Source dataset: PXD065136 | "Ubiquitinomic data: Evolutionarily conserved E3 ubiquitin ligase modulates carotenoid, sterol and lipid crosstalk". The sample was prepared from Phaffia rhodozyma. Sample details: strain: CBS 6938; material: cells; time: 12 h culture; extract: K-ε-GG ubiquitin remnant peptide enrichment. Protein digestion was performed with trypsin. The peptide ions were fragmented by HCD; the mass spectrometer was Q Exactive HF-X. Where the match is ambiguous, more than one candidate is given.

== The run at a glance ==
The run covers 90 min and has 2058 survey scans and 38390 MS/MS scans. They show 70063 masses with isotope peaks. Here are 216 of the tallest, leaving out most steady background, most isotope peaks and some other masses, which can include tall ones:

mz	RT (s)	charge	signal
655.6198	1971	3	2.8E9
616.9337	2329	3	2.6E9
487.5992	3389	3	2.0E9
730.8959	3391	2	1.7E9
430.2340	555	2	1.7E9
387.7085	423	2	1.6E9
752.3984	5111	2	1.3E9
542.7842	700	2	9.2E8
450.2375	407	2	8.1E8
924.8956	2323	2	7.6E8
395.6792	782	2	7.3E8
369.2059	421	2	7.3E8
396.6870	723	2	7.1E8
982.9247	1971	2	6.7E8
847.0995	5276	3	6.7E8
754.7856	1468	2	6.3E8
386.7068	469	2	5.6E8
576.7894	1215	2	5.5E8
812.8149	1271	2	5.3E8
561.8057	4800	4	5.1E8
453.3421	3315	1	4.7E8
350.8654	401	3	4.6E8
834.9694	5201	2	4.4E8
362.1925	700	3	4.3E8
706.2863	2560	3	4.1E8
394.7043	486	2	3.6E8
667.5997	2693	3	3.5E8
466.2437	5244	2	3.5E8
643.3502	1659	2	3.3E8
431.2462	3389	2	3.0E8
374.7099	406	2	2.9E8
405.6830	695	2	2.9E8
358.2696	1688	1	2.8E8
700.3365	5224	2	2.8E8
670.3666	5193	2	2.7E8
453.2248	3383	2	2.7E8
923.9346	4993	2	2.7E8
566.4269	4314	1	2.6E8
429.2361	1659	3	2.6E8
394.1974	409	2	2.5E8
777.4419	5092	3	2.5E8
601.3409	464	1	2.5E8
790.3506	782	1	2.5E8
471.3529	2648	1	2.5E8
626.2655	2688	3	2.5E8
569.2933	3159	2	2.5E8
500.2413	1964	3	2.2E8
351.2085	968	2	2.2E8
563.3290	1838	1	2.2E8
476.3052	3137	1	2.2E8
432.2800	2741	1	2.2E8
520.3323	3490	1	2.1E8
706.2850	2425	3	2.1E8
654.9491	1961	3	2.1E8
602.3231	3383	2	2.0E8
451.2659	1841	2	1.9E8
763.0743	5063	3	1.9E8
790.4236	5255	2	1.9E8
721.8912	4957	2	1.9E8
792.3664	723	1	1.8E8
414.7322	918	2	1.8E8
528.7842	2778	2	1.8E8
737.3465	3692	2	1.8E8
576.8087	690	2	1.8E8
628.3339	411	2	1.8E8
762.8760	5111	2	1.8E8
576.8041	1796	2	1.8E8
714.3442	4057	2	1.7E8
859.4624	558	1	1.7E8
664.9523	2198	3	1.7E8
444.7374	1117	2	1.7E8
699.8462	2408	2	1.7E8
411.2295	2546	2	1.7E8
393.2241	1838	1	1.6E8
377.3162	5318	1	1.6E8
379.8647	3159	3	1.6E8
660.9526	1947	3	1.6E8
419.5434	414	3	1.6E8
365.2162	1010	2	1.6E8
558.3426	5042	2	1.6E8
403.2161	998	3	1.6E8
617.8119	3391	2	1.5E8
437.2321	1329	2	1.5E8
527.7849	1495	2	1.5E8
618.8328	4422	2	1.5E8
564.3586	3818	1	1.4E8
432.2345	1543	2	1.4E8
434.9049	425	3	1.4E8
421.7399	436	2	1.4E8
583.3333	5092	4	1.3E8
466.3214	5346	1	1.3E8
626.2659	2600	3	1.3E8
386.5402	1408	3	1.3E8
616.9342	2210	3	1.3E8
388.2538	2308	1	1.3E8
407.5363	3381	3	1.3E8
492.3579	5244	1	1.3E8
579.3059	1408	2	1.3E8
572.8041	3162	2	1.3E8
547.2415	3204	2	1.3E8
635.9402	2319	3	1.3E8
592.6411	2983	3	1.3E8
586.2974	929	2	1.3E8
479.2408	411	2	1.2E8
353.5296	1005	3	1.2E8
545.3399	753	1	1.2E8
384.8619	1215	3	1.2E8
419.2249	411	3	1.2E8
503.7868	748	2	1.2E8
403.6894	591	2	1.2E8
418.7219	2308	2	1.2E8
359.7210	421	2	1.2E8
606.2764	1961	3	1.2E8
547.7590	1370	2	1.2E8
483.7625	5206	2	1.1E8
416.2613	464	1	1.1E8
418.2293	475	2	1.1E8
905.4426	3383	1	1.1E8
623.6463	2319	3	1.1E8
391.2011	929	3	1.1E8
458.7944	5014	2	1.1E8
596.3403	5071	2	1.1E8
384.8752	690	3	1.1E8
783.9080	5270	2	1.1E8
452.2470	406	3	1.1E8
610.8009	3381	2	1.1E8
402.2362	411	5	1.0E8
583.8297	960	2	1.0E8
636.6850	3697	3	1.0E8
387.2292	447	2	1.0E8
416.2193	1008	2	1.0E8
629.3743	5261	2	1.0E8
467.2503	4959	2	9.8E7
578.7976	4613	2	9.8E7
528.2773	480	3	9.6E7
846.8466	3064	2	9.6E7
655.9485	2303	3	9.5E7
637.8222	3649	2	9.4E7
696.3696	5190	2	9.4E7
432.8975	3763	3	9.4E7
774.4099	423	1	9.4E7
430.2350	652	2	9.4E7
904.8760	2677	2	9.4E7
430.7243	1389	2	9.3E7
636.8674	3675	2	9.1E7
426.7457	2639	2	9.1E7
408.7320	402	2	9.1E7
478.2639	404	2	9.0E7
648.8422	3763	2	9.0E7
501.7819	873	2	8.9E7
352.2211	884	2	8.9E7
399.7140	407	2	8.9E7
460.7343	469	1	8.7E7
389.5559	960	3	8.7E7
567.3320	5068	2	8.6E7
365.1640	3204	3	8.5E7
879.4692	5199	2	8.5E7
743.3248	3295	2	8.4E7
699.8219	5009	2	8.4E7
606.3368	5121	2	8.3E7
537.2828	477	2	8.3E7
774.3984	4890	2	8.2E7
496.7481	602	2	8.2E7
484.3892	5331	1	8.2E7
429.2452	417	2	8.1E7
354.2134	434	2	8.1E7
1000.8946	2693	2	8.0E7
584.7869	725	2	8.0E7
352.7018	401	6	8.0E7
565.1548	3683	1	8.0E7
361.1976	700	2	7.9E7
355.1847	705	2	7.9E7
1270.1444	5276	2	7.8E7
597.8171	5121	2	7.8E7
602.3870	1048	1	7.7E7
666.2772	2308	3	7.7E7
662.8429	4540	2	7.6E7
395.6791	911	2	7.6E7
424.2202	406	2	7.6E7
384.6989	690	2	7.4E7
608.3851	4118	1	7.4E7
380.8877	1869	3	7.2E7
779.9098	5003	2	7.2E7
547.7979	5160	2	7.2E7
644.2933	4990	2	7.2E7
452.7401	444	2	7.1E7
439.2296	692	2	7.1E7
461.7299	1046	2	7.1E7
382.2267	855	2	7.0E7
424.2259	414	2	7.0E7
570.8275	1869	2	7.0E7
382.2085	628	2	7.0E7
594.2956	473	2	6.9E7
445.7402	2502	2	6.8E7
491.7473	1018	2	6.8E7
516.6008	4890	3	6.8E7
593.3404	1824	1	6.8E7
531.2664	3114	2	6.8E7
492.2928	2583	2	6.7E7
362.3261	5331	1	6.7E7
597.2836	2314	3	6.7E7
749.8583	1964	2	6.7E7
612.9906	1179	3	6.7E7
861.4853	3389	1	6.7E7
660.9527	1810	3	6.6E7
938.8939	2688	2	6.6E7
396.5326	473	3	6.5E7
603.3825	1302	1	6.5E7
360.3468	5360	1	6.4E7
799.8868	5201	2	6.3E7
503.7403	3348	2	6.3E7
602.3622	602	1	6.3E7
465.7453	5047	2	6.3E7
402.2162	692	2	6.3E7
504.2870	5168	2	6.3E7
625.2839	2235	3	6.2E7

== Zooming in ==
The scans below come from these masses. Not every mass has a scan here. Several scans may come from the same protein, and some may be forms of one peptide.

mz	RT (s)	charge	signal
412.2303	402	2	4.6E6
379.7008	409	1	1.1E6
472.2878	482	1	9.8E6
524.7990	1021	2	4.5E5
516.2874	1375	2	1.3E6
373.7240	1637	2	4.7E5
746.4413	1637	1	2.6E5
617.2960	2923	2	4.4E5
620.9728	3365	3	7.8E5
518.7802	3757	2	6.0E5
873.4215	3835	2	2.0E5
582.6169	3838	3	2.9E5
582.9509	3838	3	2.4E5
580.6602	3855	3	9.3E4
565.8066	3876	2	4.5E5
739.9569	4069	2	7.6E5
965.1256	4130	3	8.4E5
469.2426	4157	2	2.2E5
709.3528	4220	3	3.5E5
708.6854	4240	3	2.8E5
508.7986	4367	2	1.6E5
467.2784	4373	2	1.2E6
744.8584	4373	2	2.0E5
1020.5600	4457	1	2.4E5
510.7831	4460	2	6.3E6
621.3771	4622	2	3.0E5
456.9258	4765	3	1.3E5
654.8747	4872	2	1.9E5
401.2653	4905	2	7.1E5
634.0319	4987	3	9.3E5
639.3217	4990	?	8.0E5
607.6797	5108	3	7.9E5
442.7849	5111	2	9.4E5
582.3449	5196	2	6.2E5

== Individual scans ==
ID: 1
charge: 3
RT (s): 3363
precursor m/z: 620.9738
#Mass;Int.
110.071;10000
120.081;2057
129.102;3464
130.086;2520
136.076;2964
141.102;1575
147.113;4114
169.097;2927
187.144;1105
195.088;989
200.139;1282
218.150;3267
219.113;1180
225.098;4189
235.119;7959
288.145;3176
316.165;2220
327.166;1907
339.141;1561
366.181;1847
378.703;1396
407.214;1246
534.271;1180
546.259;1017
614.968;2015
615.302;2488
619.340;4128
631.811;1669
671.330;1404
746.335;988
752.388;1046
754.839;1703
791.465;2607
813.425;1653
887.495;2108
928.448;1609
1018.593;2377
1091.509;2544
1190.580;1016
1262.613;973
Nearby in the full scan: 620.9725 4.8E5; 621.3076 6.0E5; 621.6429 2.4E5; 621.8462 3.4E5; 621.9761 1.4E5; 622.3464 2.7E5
Marked peaks: Imm-H 110.07 | Imm-F 120.08 | y1-H2O 129.10 | y1-NH3 130.09 | Imm-Y 136.08 | internal-PA-CO 141.10 | y1 147.11 | internal-PA 169.10 | internal-GH 195.09 | y2-H2O 200.14 | y2 218.15 | internal-AF 219.11 | b2 235.12 | b3-H2O 288.15 | internal-PAF 316.17 | b6-H2O²⁺ 327.17 | internal-HGGS 339.14 | internal-AFF 366.18 | y8²⁺ 378.70 | y9²⁺ 407.21 | internal-PAFFA 534.27 | y11²⁺ 546.26 | p-H2O³⁺ 614.97 | p-NH3³⁺ 615.30 | y7 619.34 | b6 671.33 | b7-H2O 752.39 | y9 813.43 | y10 928.45 | y11 1091.51 | y12 1190.58
Top hit: HPAFFAVYDGHGGSTVAK 99%
From: protein-serine/threonine phosphatase (A0A0F7SQX9, Phaffia rhodozyma)

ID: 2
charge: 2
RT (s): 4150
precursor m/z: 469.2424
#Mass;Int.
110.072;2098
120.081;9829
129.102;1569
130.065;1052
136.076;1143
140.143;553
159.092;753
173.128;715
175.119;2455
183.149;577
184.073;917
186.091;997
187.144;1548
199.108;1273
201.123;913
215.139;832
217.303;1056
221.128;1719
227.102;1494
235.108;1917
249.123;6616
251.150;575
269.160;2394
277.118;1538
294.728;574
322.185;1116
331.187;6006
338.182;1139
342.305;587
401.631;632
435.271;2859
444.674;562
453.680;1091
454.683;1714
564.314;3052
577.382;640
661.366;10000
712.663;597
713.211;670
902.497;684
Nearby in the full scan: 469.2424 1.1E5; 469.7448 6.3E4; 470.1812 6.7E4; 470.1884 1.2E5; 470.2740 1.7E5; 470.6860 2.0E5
Marked peaks: Imm-F 120.08 | y1 175.12 | internal-EP-CO 199.11 | internal-EP 227.10 | a2 249.12 | b2 277.12 | y2 322.19 | y5²⁺ 331.19 | y3 435.27 | y4 564.31 | y5 661.37
Top hit: FEPEIFR 99%
From: Predicted translation factor, contains W2 domain (A0A0F7SMU5, Phaffia rhodozyma)

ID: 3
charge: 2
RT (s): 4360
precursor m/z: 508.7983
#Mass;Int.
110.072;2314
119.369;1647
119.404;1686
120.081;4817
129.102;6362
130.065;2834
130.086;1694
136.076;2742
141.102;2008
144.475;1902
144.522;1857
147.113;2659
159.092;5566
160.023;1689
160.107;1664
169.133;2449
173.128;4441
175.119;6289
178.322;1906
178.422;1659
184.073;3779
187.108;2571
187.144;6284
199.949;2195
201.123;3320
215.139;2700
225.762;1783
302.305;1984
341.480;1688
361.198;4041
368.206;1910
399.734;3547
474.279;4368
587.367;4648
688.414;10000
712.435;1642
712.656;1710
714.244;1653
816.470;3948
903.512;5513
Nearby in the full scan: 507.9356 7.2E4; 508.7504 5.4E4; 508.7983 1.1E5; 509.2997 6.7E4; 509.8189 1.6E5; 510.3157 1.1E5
Marked peaks: Imm-W 159.09 | a2 173.13 | y1 175.12 | internal-TL-CO 187.14 | b2 201.12 | internal-TL 215.14 | y2 361.20 | y6-H2O²⁺ 399.73 | y3 474.28 | y4 587.37 | y5 688.41 | y6 816.47 | y7 903.51
Top hit: LSQTLLWR 99%
From: Phosphatidylinositol transfer protein PDR16 and related proteins (A0A0F7SXL7, Phaffia rhodozyma)

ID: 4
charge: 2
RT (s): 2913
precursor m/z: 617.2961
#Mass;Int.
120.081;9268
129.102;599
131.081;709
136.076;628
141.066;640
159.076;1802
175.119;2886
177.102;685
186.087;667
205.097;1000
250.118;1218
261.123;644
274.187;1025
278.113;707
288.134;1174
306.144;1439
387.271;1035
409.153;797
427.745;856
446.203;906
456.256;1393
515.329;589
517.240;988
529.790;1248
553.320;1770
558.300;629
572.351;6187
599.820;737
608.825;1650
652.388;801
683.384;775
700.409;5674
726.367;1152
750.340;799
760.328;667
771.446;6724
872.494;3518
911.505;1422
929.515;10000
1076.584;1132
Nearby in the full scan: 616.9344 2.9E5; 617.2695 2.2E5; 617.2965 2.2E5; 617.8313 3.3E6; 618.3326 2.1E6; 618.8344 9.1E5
Marked peaks: y1-H2O 129.10 | Imm-Y 136.08 | a2 250.12 | b2 278.11 | b3 409.15 | y7 726.37
Top hit: NYMVWGAGAHK 90%
From: sterol 22-desaturase (CYP61, K4MMI7, Phaffia rhodozyma)
Probably co-isolated: TGFGTAQGQLVR [z=2] - b2 159.08 | y1 175.12 | y2 274.19 | b3 306.14 | y3 387.27 | y4 515.33 | y5 572.35 | y6 700.41 | y7 771.45 | y8 872.49 | y9 929.52 | y10 1076.58

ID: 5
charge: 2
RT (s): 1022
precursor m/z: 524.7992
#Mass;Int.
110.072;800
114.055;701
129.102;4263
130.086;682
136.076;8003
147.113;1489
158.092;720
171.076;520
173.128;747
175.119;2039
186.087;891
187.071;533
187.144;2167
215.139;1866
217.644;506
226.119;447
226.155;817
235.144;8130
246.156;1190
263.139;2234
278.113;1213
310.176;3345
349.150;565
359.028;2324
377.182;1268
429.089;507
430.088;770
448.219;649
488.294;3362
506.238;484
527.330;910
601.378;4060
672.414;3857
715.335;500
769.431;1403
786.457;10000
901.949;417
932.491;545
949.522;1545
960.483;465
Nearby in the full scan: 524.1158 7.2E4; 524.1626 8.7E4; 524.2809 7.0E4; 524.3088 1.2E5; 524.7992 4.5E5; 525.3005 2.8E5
Marked peaks: Imm-Y 136.08 | y1-NH3 158.09 | y1 175.12 | internal-NA 186.09 | a2 235.14 | y2 246.16 | b2 263.14 | internal-YN 278.11 | internal-YNA 349.15 | b3 377.18 | b4 448.22 | y3 488.29 | y4 601.38 | y5 672.41 | y6-NH3 769.43 | y6 786.46 | y7-NH3 932.49 | y7 949.52
Top hit: VYNAIK(+114.04)AR 99%
From: sterol 22-desaturase (CYP61, K4MMI7, Phaffia rhodozyma)

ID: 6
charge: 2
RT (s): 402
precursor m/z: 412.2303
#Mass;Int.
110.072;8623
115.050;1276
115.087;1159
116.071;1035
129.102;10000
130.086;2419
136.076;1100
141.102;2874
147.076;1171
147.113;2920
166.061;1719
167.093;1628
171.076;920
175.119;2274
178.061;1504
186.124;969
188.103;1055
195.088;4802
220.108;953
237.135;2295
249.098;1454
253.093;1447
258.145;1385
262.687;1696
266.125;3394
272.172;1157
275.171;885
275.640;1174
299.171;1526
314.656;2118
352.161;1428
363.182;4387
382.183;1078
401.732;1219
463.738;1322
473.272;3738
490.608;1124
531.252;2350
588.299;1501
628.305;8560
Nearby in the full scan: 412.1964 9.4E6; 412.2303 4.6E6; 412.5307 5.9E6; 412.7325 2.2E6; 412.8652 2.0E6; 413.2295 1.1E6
Marked peaks: none made
Top hit: no reliable match

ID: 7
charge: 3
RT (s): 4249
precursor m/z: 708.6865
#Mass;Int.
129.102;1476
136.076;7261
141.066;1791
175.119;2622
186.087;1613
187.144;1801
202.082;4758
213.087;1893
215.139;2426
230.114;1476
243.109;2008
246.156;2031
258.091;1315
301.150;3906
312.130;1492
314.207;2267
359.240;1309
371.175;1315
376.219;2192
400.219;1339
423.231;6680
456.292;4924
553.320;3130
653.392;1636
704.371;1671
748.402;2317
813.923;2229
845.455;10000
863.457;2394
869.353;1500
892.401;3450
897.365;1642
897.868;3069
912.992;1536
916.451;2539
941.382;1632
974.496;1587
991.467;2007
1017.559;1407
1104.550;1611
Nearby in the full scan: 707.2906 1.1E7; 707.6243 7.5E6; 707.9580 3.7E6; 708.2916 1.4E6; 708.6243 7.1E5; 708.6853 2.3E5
Marked peaks: y1-H2O 129.10 | Imm-Y 136.08 | internal-ASA 230.11 | internal-PC(+57.02)L 371.18 | y4 376.22 | y8²⁺ 423.23 | b5 704.37 | y7 748.40 | y8 845.46 | b7 916.45 | y9 974.50
Top hit: K(+114.04)IFNSPDYAEPC(+57.02)LVASAK 90%
From: sterol 22-desaturase (CYP61, K4MMI7, Phaffia rhodozyma)
Probably co-isolated: SNVVVMAATNRPNSIDPALR [z=3] - y1 175.12 | b2 202.08 | b3 301.15 | y3 359.24 | b4 400.22 | y4 456.29

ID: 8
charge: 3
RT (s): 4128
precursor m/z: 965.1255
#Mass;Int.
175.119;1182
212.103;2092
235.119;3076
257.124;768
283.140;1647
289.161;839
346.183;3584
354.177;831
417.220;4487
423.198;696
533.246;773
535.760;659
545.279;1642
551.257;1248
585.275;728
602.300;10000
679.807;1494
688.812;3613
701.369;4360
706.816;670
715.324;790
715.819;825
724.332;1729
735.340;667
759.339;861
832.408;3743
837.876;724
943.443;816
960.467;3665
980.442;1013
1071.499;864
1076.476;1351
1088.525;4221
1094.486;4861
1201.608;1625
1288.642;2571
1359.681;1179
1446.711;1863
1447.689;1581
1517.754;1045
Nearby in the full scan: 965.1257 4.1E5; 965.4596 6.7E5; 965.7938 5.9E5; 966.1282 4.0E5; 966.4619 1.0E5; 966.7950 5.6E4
Marked peaks: y1 175.12 | internal-NP 212.10 | b2 235.12 | internal-QQ 257.12 | internal-PNA 283.14 | y2 289.16 | y3 346.18 | internal-PNAA 354.18 | y4 417.22 | b6-H2O 533.25 | y5 545.28 | b6 551.26 | y6-NH3 585.28 | y6 602.30 | b15-H2O²⁺ 679.81 | b15²⁺ 688.81 | y7 701.37 | b16-H2O²⁺ 715.32 | b16-NH3²⁺ 715.82 | b16²⁺ 724.33 | b8 735.34 | b17-NH3²⁺ 759.34 | y8 832.41 | b19-H2O²⁺ 837.88 | y9-NH3 943.44 | y9 960.47 | b11 980.44 | y10-NH3 1071.50 | b12-H2O 1076.48 | y10 1088.53 | b12 1094.49 | y11 1201.61 | y12 1288.64 | y13 1359.68 | y14 1446.71 | y15 1517.75
Top hit: HPGASTPSSGTNPNAASASLQQMVGQAGNR 99%
From: protein-serine/threonine phosphatase (A0A0F7SQX9, Phaffia rhodozyma)

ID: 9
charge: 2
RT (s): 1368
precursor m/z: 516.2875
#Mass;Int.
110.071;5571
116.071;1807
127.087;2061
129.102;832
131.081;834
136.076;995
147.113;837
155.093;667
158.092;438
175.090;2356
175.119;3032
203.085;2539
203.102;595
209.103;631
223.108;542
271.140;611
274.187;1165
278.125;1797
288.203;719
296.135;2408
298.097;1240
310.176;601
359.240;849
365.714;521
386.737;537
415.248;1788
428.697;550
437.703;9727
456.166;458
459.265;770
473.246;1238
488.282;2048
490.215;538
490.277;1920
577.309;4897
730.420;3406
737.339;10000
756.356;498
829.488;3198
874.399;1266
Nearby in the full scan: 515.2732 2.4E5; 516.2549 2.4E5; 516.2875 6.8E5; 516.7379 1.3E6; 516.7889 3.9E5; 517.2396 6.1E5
Marked peaks: y1-NH3 158.09 | a2 175.09 | y1 175.12 | b2 203.09 | y2 288.20 | y3 359.24 | y5²⁺ 365.71 | y6²⁺ 415.25 | y4 488.28 | y5 730.42 | y6 829.49
Top hit: AMVK(+114.04)EALR 99%
From: sterol 22-desaturase (CYP61, K4MMI7, Phaffia rhodozyma)

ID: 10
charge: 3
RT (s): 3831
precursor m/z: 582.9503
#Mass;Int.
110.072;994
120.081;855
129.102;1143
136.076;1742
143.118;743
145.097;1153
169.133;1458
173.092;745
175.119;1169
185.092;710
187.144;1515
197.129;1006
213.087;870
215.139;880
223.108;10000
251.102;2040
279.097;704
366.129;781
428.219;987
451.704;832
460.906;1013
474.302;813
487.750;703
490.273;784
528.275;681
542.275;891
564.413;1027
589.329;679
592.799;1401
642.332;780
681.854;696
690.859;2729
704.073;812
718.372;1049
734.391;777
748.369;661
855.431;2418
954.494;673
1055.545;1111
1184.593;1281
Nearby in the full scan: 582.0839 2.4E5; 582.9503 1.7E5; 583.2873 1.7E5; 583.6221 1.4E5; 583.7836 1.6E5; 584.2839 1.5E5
Marked peaks: Imm-H 110.07 | Imm-Y 136.08 | internal-PV-CO 169.13 | y1 175.12 | internal-DP-CO 185.09 | internal-PV 197.13 | internal-DP 213.09 | a2 223.11 | b2 251.10 | internal-YD 279.10 | b3 366.13 | y7²⁺ 428.22 | y12³⁺ 460.91 | y4 474.30 | y9²⁺ 528.28 | y5 589.33 | y10²⁺ 592.80 | y11²⁺ 642.33 | y12-H2O²⁺ 681.85 | y12²⁺ 690.86 | y6 718.37 | y13²⁺ 748.37 | y7 855.43 | y8 954.49 | y9 1055.55 | y10 1184.59
Top hit: SYDPVETVHEDSVLR at M+1 99%
From: Phosphoribosylaminoimidazole carboxylase (A0A0F7SI68, Phaffia rhodozyma)

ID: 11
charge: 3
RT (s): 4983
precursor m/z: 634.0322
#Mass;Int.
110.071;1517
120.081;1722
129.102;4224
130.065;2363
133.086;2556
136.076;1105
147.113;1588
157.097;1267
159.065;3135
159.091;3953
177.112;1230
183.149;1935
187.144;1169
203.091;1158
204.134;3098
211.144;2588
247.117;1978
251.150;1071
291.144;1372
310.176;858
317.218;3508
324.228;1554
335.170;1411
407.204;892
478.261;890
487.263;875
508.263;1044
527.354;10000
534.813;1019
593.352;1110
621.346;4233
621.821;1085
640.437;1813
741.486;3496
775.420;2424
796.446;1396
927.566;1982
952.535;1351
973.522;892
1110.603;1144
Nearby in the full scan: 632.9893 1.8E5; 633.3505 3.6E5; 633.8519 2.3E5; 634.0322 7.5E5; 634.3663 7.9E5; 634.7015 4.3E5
Marked peaks: Imm-H 110.07 | y1-H2O 129.10 | y1 147.11 | Imm-W 159.09 | internal-LP-CO 183.15 | y2 204.13 | internal-LP 211.14 | internal-HL 251.15 | y3 317.22 | internal-IPI 324.23 | b8-H2O²⁺ 478.26 | b8²⁺ 487.26 | b3 508.26 | y5 527.35 | a4 593.35 | b4 621.35 | b10-H2O²⁺ 621.82 | y6 640.44 | y7 741.49 | b6 775.42 | y8 927.57 | b8 973.52
Top hit: K(+114.04)QHLPGPTWTIPIIGK 99%
From: sterol 22-desaturase (CYP61, K4MMI7, Phaffia rhodozyma)

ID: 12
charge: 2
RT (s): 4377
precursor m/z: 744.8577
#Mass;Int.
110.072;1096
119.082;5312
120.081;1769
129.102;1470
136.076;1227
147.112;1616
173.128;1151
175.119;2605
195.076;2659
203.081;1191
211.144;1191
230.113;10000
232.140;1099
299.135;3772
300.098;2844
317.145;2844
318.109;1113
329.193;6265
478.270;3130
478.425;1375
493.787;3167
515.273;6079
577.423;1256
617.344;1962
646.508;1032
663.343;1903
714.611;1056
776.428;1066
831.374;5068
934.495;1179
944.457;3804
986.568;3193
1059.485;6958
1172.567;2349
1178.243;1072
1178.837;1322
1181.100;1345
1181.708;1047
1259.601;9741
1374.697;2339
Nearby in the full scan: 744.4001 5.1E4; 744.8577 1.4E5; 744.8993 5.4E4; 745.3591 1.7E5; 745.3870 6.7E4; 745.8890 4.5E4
Marked peaks: y1 175.12 | b2 230.11 | y2 232.14 | b3-H2O 299.14 | b3 317.15 | y3 329.19 | y4 515.27 | y7 831.37 | y8 944.46 | y9 1059.49 | y10 1172.57 | y11 1259.60
Top hit: TQSIDLSNDWPGR 99%
From: NADP-dependent flavoprotein reductase (A0A0F7ST72, Phaffia rhodozyma)

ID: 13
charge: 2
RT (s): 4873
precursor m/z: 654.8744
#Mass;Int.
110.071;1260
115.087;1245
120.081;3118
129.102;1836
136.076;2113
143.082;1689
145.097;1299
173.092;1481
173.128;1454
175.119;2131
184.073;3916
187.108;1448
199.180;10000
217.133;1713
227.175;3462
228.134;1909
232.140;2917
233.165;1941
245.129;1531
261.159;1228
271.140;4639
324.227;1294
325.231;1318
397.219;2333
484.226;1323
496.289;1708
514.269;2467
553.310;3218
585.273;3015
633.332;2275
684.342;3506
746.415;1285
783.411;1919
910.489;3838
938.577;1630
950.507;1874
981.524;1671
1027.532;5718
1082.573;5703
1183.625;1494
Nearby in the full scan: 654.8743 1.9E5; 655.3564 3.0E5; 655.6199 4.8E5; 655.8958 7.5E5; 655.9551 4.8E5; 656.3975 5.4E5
Marked peaks: y1-H2O 129.10 | Imm-Y 136.08 | a2 199.18 | b2 227.18 | y8 910.49 | y9 981.52 | y10 1082.57
Top hit: LITAGSTLEYLK 90%
From: Predicted translation factor, contains W2 domain (A0A0F7SMU5, Phaffia rhodozyma)

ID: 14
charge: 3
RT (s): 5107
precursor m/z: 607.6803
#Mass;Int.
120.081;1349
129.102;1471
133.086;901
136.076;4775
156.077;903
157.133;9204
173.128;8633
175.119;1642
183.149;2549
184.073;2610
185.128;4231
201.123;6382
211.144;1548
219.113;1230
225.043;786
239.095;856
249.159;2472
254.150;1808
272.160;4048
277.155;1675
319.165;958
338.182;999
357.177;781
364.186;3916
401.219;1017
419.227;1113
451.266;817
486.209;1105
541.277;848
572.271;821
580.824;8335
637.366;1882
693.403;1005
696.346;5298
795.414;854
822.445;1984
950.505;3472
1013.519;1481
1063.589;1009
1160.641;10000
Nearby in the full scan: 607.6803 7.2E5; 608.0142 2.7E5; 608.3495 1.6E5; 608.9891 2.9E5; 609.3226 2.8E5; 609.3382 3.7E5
Marked peaks: Imm-Y 136.08 | a2 157.13 | internal-LS-CO 173.13 | y1 175.12 | internal-LP-CO 183.15 | b2 185.13 | internal-LS 201.12 | internal-LP 211.14 | internal-IY-CO 249.16 | b3-H2O 254.15 | b3 272.16 | internal-IY 277.16 | y2 338.18 | internal-SIY 364.19 | y3 451.27 | y8²⁺ 580.82 | y9²⁺ 637.37 | y4 693.40 | y5 822.45 | y6 950.51 | y7 1063.59 | y8 1160.64
Top hit: ALSIYLPIQEK(+114.04)IYR 99%
From: sterol 22-desaturase (CYP61, K4MMI7, Phaffia rhodozyma)

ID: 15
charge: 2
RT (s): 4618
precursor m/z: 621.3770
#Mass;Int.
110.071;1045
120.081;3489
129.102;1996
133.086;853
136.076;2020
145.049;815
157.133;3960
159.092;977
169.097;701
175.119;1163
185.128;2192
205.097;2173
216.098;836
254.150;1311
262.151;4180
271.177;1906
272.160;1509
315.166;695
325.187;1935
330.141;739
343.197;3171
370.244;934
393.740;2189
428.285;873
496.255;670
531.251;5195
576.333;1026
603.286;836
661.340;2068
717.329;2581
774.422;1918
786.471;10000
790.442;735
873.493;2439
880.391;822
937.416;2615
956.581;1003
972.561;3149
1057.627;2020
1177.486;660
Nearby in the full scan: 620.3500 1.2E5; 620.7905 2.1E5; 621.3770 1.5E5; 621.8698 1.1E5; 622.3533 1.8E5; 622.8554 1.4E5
Marked peaks: y1-H2O 129.10 | a2 157.13 | b2 185.13 | internal-ITG-H2O 254.15 | internal-ITG 272.16 | b4-H2O 325.19 | b4 343.20 | y8²⁺ 393.74 | y6 576.33 | y8 786.47 | y10 956.58 | y11 1057.63
Top hit: AITGLPLGSTALK 90%
From: Phosphoribosylaminoimidazole carboxylase (A0A0F7SI68, Phaffia rhodozyma)
Probably co-isolated: FGVGYWPGDSR [z=2] - y1 175.12 | b2 205.10 | y2 262.15 | y5 531.25 | y6 717.33 | y7 880.39 | y8 937.42

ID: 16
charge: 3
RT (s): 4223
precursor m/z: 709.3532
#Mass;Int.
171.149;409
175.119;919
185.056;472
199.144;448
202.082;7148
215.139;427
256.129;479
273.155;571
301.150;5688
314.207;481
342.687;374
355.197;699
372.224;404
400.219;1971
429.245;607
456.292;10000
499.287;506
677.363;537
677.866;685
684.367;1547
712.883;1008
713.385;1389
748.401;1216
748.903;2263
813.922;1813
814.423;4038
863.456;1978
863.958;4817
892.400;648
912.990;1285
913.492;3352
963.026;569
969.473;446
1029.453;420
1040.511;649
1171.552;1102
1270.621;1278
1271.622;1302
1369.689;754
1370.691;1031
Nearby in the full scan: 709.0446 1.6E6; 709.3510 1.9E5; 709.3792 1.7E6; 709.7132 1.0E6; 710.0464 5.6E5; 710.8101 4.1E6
Marked peaks: y7²⁺ 342.69 | y4 429.25 | y7 684.37 | y18-H2O²⁺ 813.92 | y18-NH3²⁺ 814.42 | b11 1029.45
Top hit: THGWAASGFGGVNSIPSAPANK 60%
From: cyclin-dependent kinase (A0A0F7SK64, Phaffia rhodozyma), if the peptide is right
Probably co-isolated: SNVVVMAATNRPNSIDPALR [z=3] - y1 175.12 | b2 202.08 | b3 301.15 | b4 400.22 | y4 456.29 | b5 499.29

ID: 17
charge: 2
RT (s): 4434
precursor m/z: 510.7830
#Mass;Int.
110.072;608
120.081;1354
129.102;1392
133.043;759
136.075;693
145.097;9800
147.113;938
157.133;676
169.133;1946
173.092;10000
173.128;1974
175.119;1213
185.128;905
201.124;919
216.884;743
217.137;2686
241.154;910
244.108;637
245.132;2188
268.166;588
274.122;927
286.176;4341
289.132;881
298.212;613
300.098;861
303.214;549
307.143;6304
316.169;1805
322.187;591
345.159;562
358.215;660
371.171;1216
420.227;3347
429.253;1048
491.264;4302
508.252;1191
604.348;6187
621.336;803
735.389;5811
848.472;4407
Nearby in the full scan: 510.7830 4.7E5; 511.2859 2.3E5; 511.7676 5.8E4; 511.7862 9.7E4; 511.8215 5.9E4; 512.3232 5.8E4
Marked peaks: y1-H2O 129.10 | Imm-C(cam) 133.04 | a2 145.10 | y1 147.11 | internal-AL-CO 157.13 | b2 173.09 | internal-AL 185.13 | internal-LM-CO 217.14 | internal-LM 245.13 | b3-H2O 268.17 | internal-LC(+57.02) 274.12 | b3 286.18 | y2-H2O 289.13 | internal-LAL 298.21 | y2 307.14 | internal-ALM 316.17 | internal-ALC(+57.02) 345.16 | internal-LML 358.22 | y3 420.23 | internal-ALML 429.25 | y4 491.26 | y5 604.35 | y6 735.39 | y7 848.47
Top hit: TALMLALC(+57.02)K 99%
From: Urease accessory protein (A0A0F7SQT1, Phaffia rhodozyma)

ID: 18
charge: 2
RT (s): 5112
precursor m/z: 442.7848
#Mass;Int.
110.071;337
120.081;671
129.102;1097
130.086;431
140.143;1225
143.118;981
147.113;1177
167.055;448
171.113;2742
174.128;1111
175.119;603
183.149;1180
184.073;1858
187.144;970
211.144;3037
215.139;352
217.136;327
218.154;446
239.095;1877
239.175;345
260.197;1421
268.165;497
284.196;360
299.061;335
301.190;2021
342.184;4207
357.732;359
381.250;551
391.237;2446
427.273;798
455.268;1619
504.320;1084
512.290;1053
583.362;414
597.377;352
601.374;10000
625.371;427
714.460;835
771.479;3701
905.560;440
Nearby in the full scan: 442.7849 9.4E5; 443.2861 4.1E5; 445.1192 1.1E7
Marked peaks: y1-H2O 129.10 | y1-NH3 130.09 | a2 143.12 | y1 147.11 | b2 171.11 | internal-LP-CO 183.15 | internal-LP 211.14 | y2 260.20 | internal-GLP 268.17 | b3 284.20 | y5²⁺ 301.19 | internal-PLM 342.18 | y6²⁺ 357.73 | b4 381.25 | y3 391.24 | internal-LPLM 455.27 | y4 504.32 | a6 597.38 | y5 601.37 | b6 625.37 | y6 714.46 | y7 771.48
Top hit: LGLPLMLK 99%
From: Phosphoribosylaminoimidazole carboxylase (A0A0F7SI68, Phaffia rhodozyma)

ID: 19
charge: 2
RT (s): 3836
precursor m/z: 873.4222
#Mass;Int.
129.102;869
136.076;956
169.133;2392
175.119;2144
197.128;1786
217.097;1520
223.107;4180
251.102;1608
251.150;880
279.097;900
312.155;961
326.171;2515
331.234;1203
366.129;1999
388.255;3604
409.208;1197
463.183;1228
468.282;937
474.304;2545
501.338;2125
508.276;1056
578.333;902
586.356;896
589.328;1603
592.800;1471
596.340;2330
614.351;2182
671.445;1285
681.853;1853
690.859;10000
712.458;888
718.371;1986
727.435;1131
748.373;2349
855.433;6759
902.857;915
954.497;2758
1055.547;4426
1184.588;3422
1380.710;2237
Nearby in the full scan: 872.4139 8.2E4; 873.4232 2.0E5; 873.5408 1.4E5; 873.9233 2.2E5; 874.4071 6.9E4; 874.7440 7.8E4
Marked peaks: Imm-Y 136.08 | internal-PV-CO 169.13 | y1 175.12 | internal-PV 197.13 | a2 223.11 | b2 251.10 | internal-YD 279.10 | internal-DPV 312.16 | internal-PVE 326.17 | b3 366.13 | b4 463.18 | y4 474.30 | y5 589.33 | y10²⁺ 592.80 | y12-H2O²⁺ 681.85 | y12²⁺ 690.86 | y6 718.37 | y13²⁺ 748.37 | y7 855.43 | y8 954.50 | y9 1055.55 | y10 1184.59 | y12 1380.71
Top hit: SYDPVETVHEDSVLR 99%
From: Phosphoribosylaminoimidazole carboxylase (A0A0F7SI68, Phaffia rhodozyma)

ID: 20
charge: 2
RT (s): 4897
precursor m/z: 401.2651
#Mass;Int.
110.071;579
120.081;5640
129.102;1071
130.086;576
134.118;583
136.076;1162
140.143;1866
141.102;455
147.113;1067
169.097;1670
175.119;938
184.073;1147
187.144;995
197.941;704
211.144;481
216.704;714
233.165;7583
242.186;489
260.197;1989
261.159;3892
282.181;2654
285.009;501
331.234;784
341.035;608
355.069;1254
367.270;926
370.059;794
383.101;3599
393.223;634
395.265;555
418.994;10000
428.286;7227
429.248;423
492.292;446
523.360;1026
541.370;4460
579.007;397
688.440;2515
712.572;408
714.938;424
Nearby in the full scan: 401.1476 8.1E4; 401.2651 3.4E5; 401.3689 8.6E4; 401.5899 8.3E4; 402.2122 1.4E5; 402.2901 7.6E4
Marked peaks: Imm-F 120.08 | y1-H2O 129.10 | y1-NH3 130.09 | internal-PA-CO 141.10 | y1 147.11 | internal-PA 169.10 | internal-LP 211.14 | a2 233.17 | y2-H2O 242.19 | y2 260.20 | b2 261.16 | internal-LPA 282.18 | y3 331.23 | internal-LPAL 395.27 | y4 428.29 | internal-FLPA 429.25 | y5 541.37 | y6 688.44
Top hit: LFLPALK 99%
From: Predicted translation factor, contains W2 domain (A0A0F7SMU5, Phaffia rhodozyma)

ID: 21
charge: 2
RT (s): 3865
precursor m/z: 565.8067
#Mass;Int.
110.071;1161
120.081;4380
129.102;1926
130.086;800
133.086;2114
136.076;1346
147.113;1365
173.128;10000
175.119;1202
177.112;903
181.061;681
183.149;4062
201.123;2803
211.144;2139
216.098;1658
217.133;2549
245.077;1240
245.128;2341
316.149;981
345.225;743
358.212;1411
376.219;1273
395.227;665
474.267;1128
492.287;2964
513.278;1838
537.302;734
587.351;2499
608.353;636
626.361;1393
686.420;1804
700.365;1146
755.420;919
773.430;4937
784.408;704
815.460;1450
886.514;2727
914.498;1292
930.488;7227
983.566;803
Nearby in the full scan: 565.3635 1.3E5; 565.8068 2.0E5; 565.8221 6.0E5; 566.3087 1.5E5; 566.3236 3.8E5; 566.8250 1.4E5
Marked peaks: a2 173.13 | y1 175.12 | b2 201.12 | b3 316.15 | y3 345.23 | y4 474.27 | y5 587.35 | y6 686.42 | y7 815.46 | y8 930.49
Top hit: TVDEVIEAVR 99%
From: Ribosomal protein L31, mitochondrial (A0A0F7SKA3, Phaffia rhodozyma)
Probably co-isolated: FPIFIHTQK [z=2] - y1 147.11 | b2 245.13 | b3 358.21 | y3 376.22 | y4 513.28 | y5 626.36 | b6 755.42 | y6 773.43 | y7 886.51 | y8 983.57

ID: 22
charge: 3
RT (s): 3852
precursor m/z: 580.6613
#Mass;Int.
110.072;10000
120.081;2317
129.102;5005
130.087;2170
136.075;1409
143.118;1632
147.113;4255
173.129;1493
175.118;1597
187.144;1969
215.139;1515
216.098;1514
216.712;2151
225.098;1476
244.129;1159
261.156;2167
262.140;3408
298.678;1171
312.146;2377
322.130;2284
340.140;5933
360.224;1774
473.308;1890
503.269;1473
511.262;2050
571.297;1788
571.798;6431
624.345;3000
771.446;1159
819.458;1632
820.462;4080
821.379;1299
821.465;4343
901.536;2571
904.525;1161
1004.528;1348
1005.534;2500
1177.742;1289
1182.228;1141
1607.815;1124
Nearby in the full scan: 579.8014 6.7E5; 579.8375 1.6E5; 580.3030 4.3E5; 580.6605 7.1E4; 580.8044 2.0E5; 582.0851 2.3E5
Marked peaks: y1-H2O 129.10 | y1-NH3 130.09 | y1 147.11 | y2-NH3 244.13 | y2 261.16 | y3 360.22 | y4 473.31 | b5 511.26 | b6 624.35 | y8 901.54
Top hit: K(+114.04)GGPGISQSDLLIVNK 90%
From: Urease accessory protein (A0A0F7SQT1, Phaffia rhodozyma)

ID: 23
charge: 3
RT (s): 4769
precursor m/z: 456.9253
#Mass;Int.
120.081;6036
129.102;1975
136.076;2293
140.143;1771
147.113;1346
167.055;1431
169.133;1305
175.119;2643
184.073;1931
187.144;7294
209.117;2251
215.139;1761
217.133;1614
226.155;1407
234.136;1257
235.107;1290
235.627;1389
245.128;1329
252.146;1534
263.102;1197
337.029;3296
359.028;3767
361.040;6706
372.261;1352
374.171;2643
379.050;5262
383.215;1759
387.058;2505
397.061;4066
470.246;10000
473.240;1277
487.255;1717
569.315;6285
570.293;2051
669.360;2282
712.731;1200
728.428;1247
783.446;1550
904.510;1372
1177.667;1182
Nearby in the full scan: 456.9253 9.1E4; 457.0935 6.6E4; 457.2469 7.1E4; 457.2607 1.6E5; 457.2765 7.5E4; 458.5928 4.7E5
Marked peaks: Imm-F 120.08 | a2 169.13 | y1 175.12 | y4²⁺ 235.63 | internal-PFE 374.17 | y3 383.22 | y4 470.25 | b4 473.24 | internal-PFEL 487.26 | y5 569.32 | b6-H2O 669.36 | y7 783.45
Top hit: VPFELTIVSAHR 99%
From: Phosphoribosylaminoimidazole carboxylase (A0A0F7SI68, Phaffia rhodozyma)

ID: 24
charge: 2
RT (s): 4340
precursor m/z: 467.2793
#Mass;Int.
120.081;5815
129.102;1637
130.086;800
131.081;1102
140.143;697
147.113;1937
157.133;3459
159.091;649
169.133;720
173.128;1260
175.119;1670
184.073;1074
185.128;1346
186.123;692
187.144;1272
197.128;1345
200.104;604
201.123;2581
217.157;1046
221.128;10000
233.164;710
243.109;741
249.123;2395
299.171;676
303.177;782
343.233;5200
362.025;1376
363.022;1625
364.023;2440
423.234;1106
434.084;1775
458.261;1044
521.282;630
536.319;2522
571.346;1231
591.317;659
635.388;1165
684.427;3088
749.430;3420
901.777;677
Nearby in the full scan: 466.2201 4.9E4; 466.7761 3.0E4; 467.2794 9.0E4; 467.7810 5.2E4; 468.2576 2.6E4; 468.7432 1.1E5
Marked peaks: Imm-F 120.08 | a2 157.13 | y1 175.12 | b2 185.13 | b3 299.17 | y3 423.23 | y4 536.32 | y5 635.39 | y6 749.43
Top hit: ALNVLFTR 99%
From: sterol 22-desaturase (CYP61, K4MMI7, Phaffia rhodozyma)

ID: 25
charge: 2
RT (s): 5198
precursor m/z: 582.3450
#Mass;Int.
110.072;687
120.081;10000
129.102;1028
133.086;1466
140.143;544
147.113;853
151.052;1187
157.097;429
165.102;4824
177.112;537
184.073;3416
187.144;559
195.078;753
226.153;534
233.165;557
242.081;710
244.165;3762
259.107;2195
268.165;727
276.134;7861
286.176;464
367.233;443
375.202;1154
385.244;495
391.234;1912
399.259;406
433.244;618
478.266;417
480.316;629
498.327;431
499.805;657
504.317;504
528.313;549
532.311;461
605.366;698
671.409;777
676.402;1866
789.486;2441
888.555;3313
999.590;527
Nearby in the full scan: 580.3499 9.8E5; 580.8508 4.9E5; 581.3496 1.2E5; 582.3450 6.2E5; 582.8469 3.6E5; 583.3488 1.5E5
Marked peaks: Imm-F 120.08 | y1-H2O 129.10 | y1 147.11 | y2-H2O 226.15 | y2 244.17 | b2-NH3 259.11 | internal-IAT-H2O 268.17 | b2 276.13 | internal-IAT 286.18 | b3 375.20 | internal-VIAT 385.24 | y3 391.23 | internal-IATL 399.26 | internal-ATLF 433.24 | y9-H2O²⁺ 499.81 | y4 504.32 | y5 605.37 | y6 676.40 | y7 789.49 | y8 888.56 | y9-NH3 999.59
Top hit: FQVIATLFPK 99%
From: sterol 22-desaturase (CYP61, K4MMI7, Phaffia rhodozyma)

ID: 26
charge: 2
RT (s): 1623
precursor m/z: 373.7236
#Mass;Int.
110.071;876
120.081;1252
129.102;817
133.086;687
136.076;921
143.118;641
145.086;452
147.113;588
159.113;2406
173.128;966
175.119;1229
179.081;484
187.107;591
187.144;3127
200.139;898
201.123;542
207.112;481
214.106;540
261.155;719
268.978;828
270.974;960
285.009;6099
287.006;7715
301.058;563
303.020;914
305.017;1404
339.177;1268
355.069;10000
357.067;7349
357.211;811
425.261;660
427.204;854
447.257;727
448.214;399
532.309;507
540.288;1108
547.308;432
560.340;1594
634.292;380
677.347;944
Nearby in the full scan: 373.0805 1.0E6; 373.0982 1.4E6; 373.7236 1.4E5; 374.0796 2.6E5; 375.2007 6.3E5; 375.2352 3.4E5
Marked peaks: y1-H2O 129.10 | y1 147.11 | a2 159.11 | b2 187.11 | y3 261.16 | y5 447.26 | y6 560.34
Top hit: SVLSVGGK 90%
From: protein-serine/threonine phosphatase (A0A0F7SQX9, Phaffia rhodozyma)

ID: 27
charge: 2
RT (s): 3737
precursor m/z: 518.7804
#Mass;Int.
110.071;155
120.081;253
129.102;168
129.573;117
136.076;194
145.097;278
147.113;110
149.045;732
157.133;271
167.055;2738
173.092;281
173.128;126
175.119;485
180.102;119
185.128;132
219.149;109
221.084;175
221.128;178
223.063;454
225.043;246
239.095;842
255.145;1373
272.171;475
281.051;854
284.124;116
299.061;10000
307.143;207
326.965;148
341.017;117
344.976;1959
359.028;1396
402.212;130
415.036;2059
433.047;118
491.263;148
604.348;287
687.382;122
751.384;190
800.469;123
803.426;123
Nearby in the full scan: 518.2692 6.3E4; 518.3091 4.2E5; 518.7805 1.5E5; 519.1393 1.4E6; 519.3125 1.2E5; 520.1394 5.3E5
Against scan 17, this peptide measures about 15.99 Da heavier. Shared peaks include scan 17's b2, y1, y2, y4 and y5. Shifted by that mass: scan 17's y6 to 751.38.
Marked peaks: y1-H2O 129.10 | a2 145.10 | y1 147.11 | b2 173.09 | y2 307.14 | y4 491.26 | y5 604.35 | y6-CH4SO 687.38 | y6 751.38 | y7-CH4SO 800.47
Top hit: TALM(+15.99)LALC(+57.02)K 90%
From: Urease accessory protein (A0A0F7SQT1, Phaffia rhodozyma)

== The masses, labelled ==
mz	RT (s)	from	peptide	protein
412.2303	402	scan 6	unlabelled	-
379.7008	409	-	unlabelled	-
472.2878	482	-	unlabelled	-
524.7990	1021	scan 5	VYNAIK(+114.04)AR	CYP61
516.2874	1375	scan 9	AMVK(+114.04)EALR	CYP61
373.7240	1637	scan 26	SVLSVGGK	protein-serine/threonine phosphatase (A0A0F7SQX9)
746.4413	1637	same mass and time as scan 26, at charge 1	SVLSVGGK	protein-serine/threonine phosphatase (A0A0F7SQX9)
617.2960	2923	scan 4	NYMVWGAGAHK	CYP61
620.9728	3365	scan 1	HPAFFAVYDGHGGSTVAK	protein-serine/threonine phosphatase (A0A0F7SQX9)
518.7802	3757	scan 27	TALM(+15.99)LALC(+57.02)K	Urease accessory protein (A0A0F7SQT1)
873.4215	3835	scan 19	SYDPVETVHEDSVLR	Phosphoribosylaminoimidazole carboxylase (A0A0F7SI68)
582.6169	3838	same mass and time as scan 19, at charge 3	SYDPVETVHEDSVLR	Phosphoribosylaminoimidazole carboxylase (A0A0F7SI68)
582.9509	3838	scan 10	SYDPVETVHEDSVLR at M+1	Phosphoribosylaminoimidazole carboxylase (A0A0F7SI68)
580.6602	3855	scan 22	K(+114.04)GGPGISQSDLLIVNK	Urease accessory protein (A0A0F7SQT1)
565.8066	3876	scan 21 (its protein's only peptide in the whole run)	TVDEVIEAVR	Ribosomal protein L31, mitochondrial (A0A0F7SKA3) (rests on one peptide)
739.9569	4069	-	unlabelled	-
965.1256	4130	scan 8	HPGASTPSSGTNPNAASASLQQMVGQAGNR	protein-serine/threonine phosphatase (A0A0F7SQX9)
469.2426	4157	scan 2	FEPEIFR	Predicted translation factor, contains W2 domain (A0A0F7SMU5)
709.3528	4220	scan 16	THGWAASGFGGVNSIPSAPANK (uncertain)	cyclin-dependent kinase (A0A0F7SK64), if the peptide is right
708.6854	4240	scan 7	K(+114.04)IFNSPDYAEPC(+57.02)LVASAK	CYP61
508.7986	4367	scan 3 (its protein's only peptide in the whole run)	LSQTLLWR	Phosphatidylinositol transfer protein PDR16 and related proteins (A0A0F7SXL7) (rests on one peptide)
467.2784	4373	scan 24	ALNVLFTR	CYP61
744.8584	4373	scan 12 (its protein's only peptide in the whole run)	TQSIDLSNDWPGR	NADP-dependent flavoprotein reductase (A0A0F7ST72) (rests on one peptide)
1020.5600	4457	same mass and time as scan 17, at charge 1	TALMLALC(+57.02)K	Urease accessory protein (A0A0F7SQT1)
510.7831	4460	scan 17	TALMLALC(+57.02)K	Urease accessory protein (A0A0F7SQT1)
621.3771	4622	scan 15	AITGLPLGSTALK	Phosphoribosylaminoimidazole carboxylase (A0A0F7SI68)
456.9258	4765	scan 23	VPFELTIVSAHR	Phosphoribosylaminoimidazole carboxylase (A0A0F7SI68)
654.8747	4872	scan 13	LITAGSTLEYLK	Predicted translation factor, contains W2 domain (A0A0F7SMU5)
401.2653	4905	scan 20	LFLPALK	Predicted translation factor, contains W2 domain (A0A0F7SMU5)
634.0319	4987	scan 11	K(+114.04)QHLPGPTWTIPIIGK	CYP61
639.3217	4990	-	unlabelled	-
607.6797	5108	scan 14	ALSIYLPIQEK(+114.04)IYR	CYP61
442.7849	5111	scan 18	LGLPLMLK	Phosphoribosylaminoimidazole carboxylase (A0A0F7SI68)
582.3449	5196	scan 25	FQVIATLFPK	CYP61

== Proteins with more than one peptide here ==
- Scans 1, 8 and 26: 3 peptides of protein-serine/threonine phosphatase (A0A0F7SQX9, Phaffia rhodozyma). These scans cover residues 59-76, 148-155 and 336-365 of its 507 residues.
- Scans 2, 13 and 20: 3 peptides of Predicted translation factor, contains W2 domain (A0A0F7SMU5, Phaffia rhodozyma). These scans cover residues 37-43, 65-76 and 350-356 of its 441 residues.
- Scans 4, 5, 7, 9, 11, 14, 24 and 25: 8 peptides of sterol 22-desaturase (CYP61, K4MMI7, Phaffia rhodozyma). These scans cover residues 59-74, 116-133, 155-162, 164-177, 248-255, 382-389, 457-467 and 502-511 of its 526 residues.
- Scans 10, 15, 18, 19 and 23: 4 peptides of Phosphoribosylaminoimidazole carboxylase (A0A0F7SI68, Phaffia rhodozyma). These scans cover residues 154-161, 221-235, 313-325 and 448-459 of its 593 residues.
- Scans 17, 22 and 27: 2 peptides of Urease accessory protein (A0A0F7SQT1, Phaffia rhodozyma). These scans cover residues 536-544 and 651-666 of its 734 residues.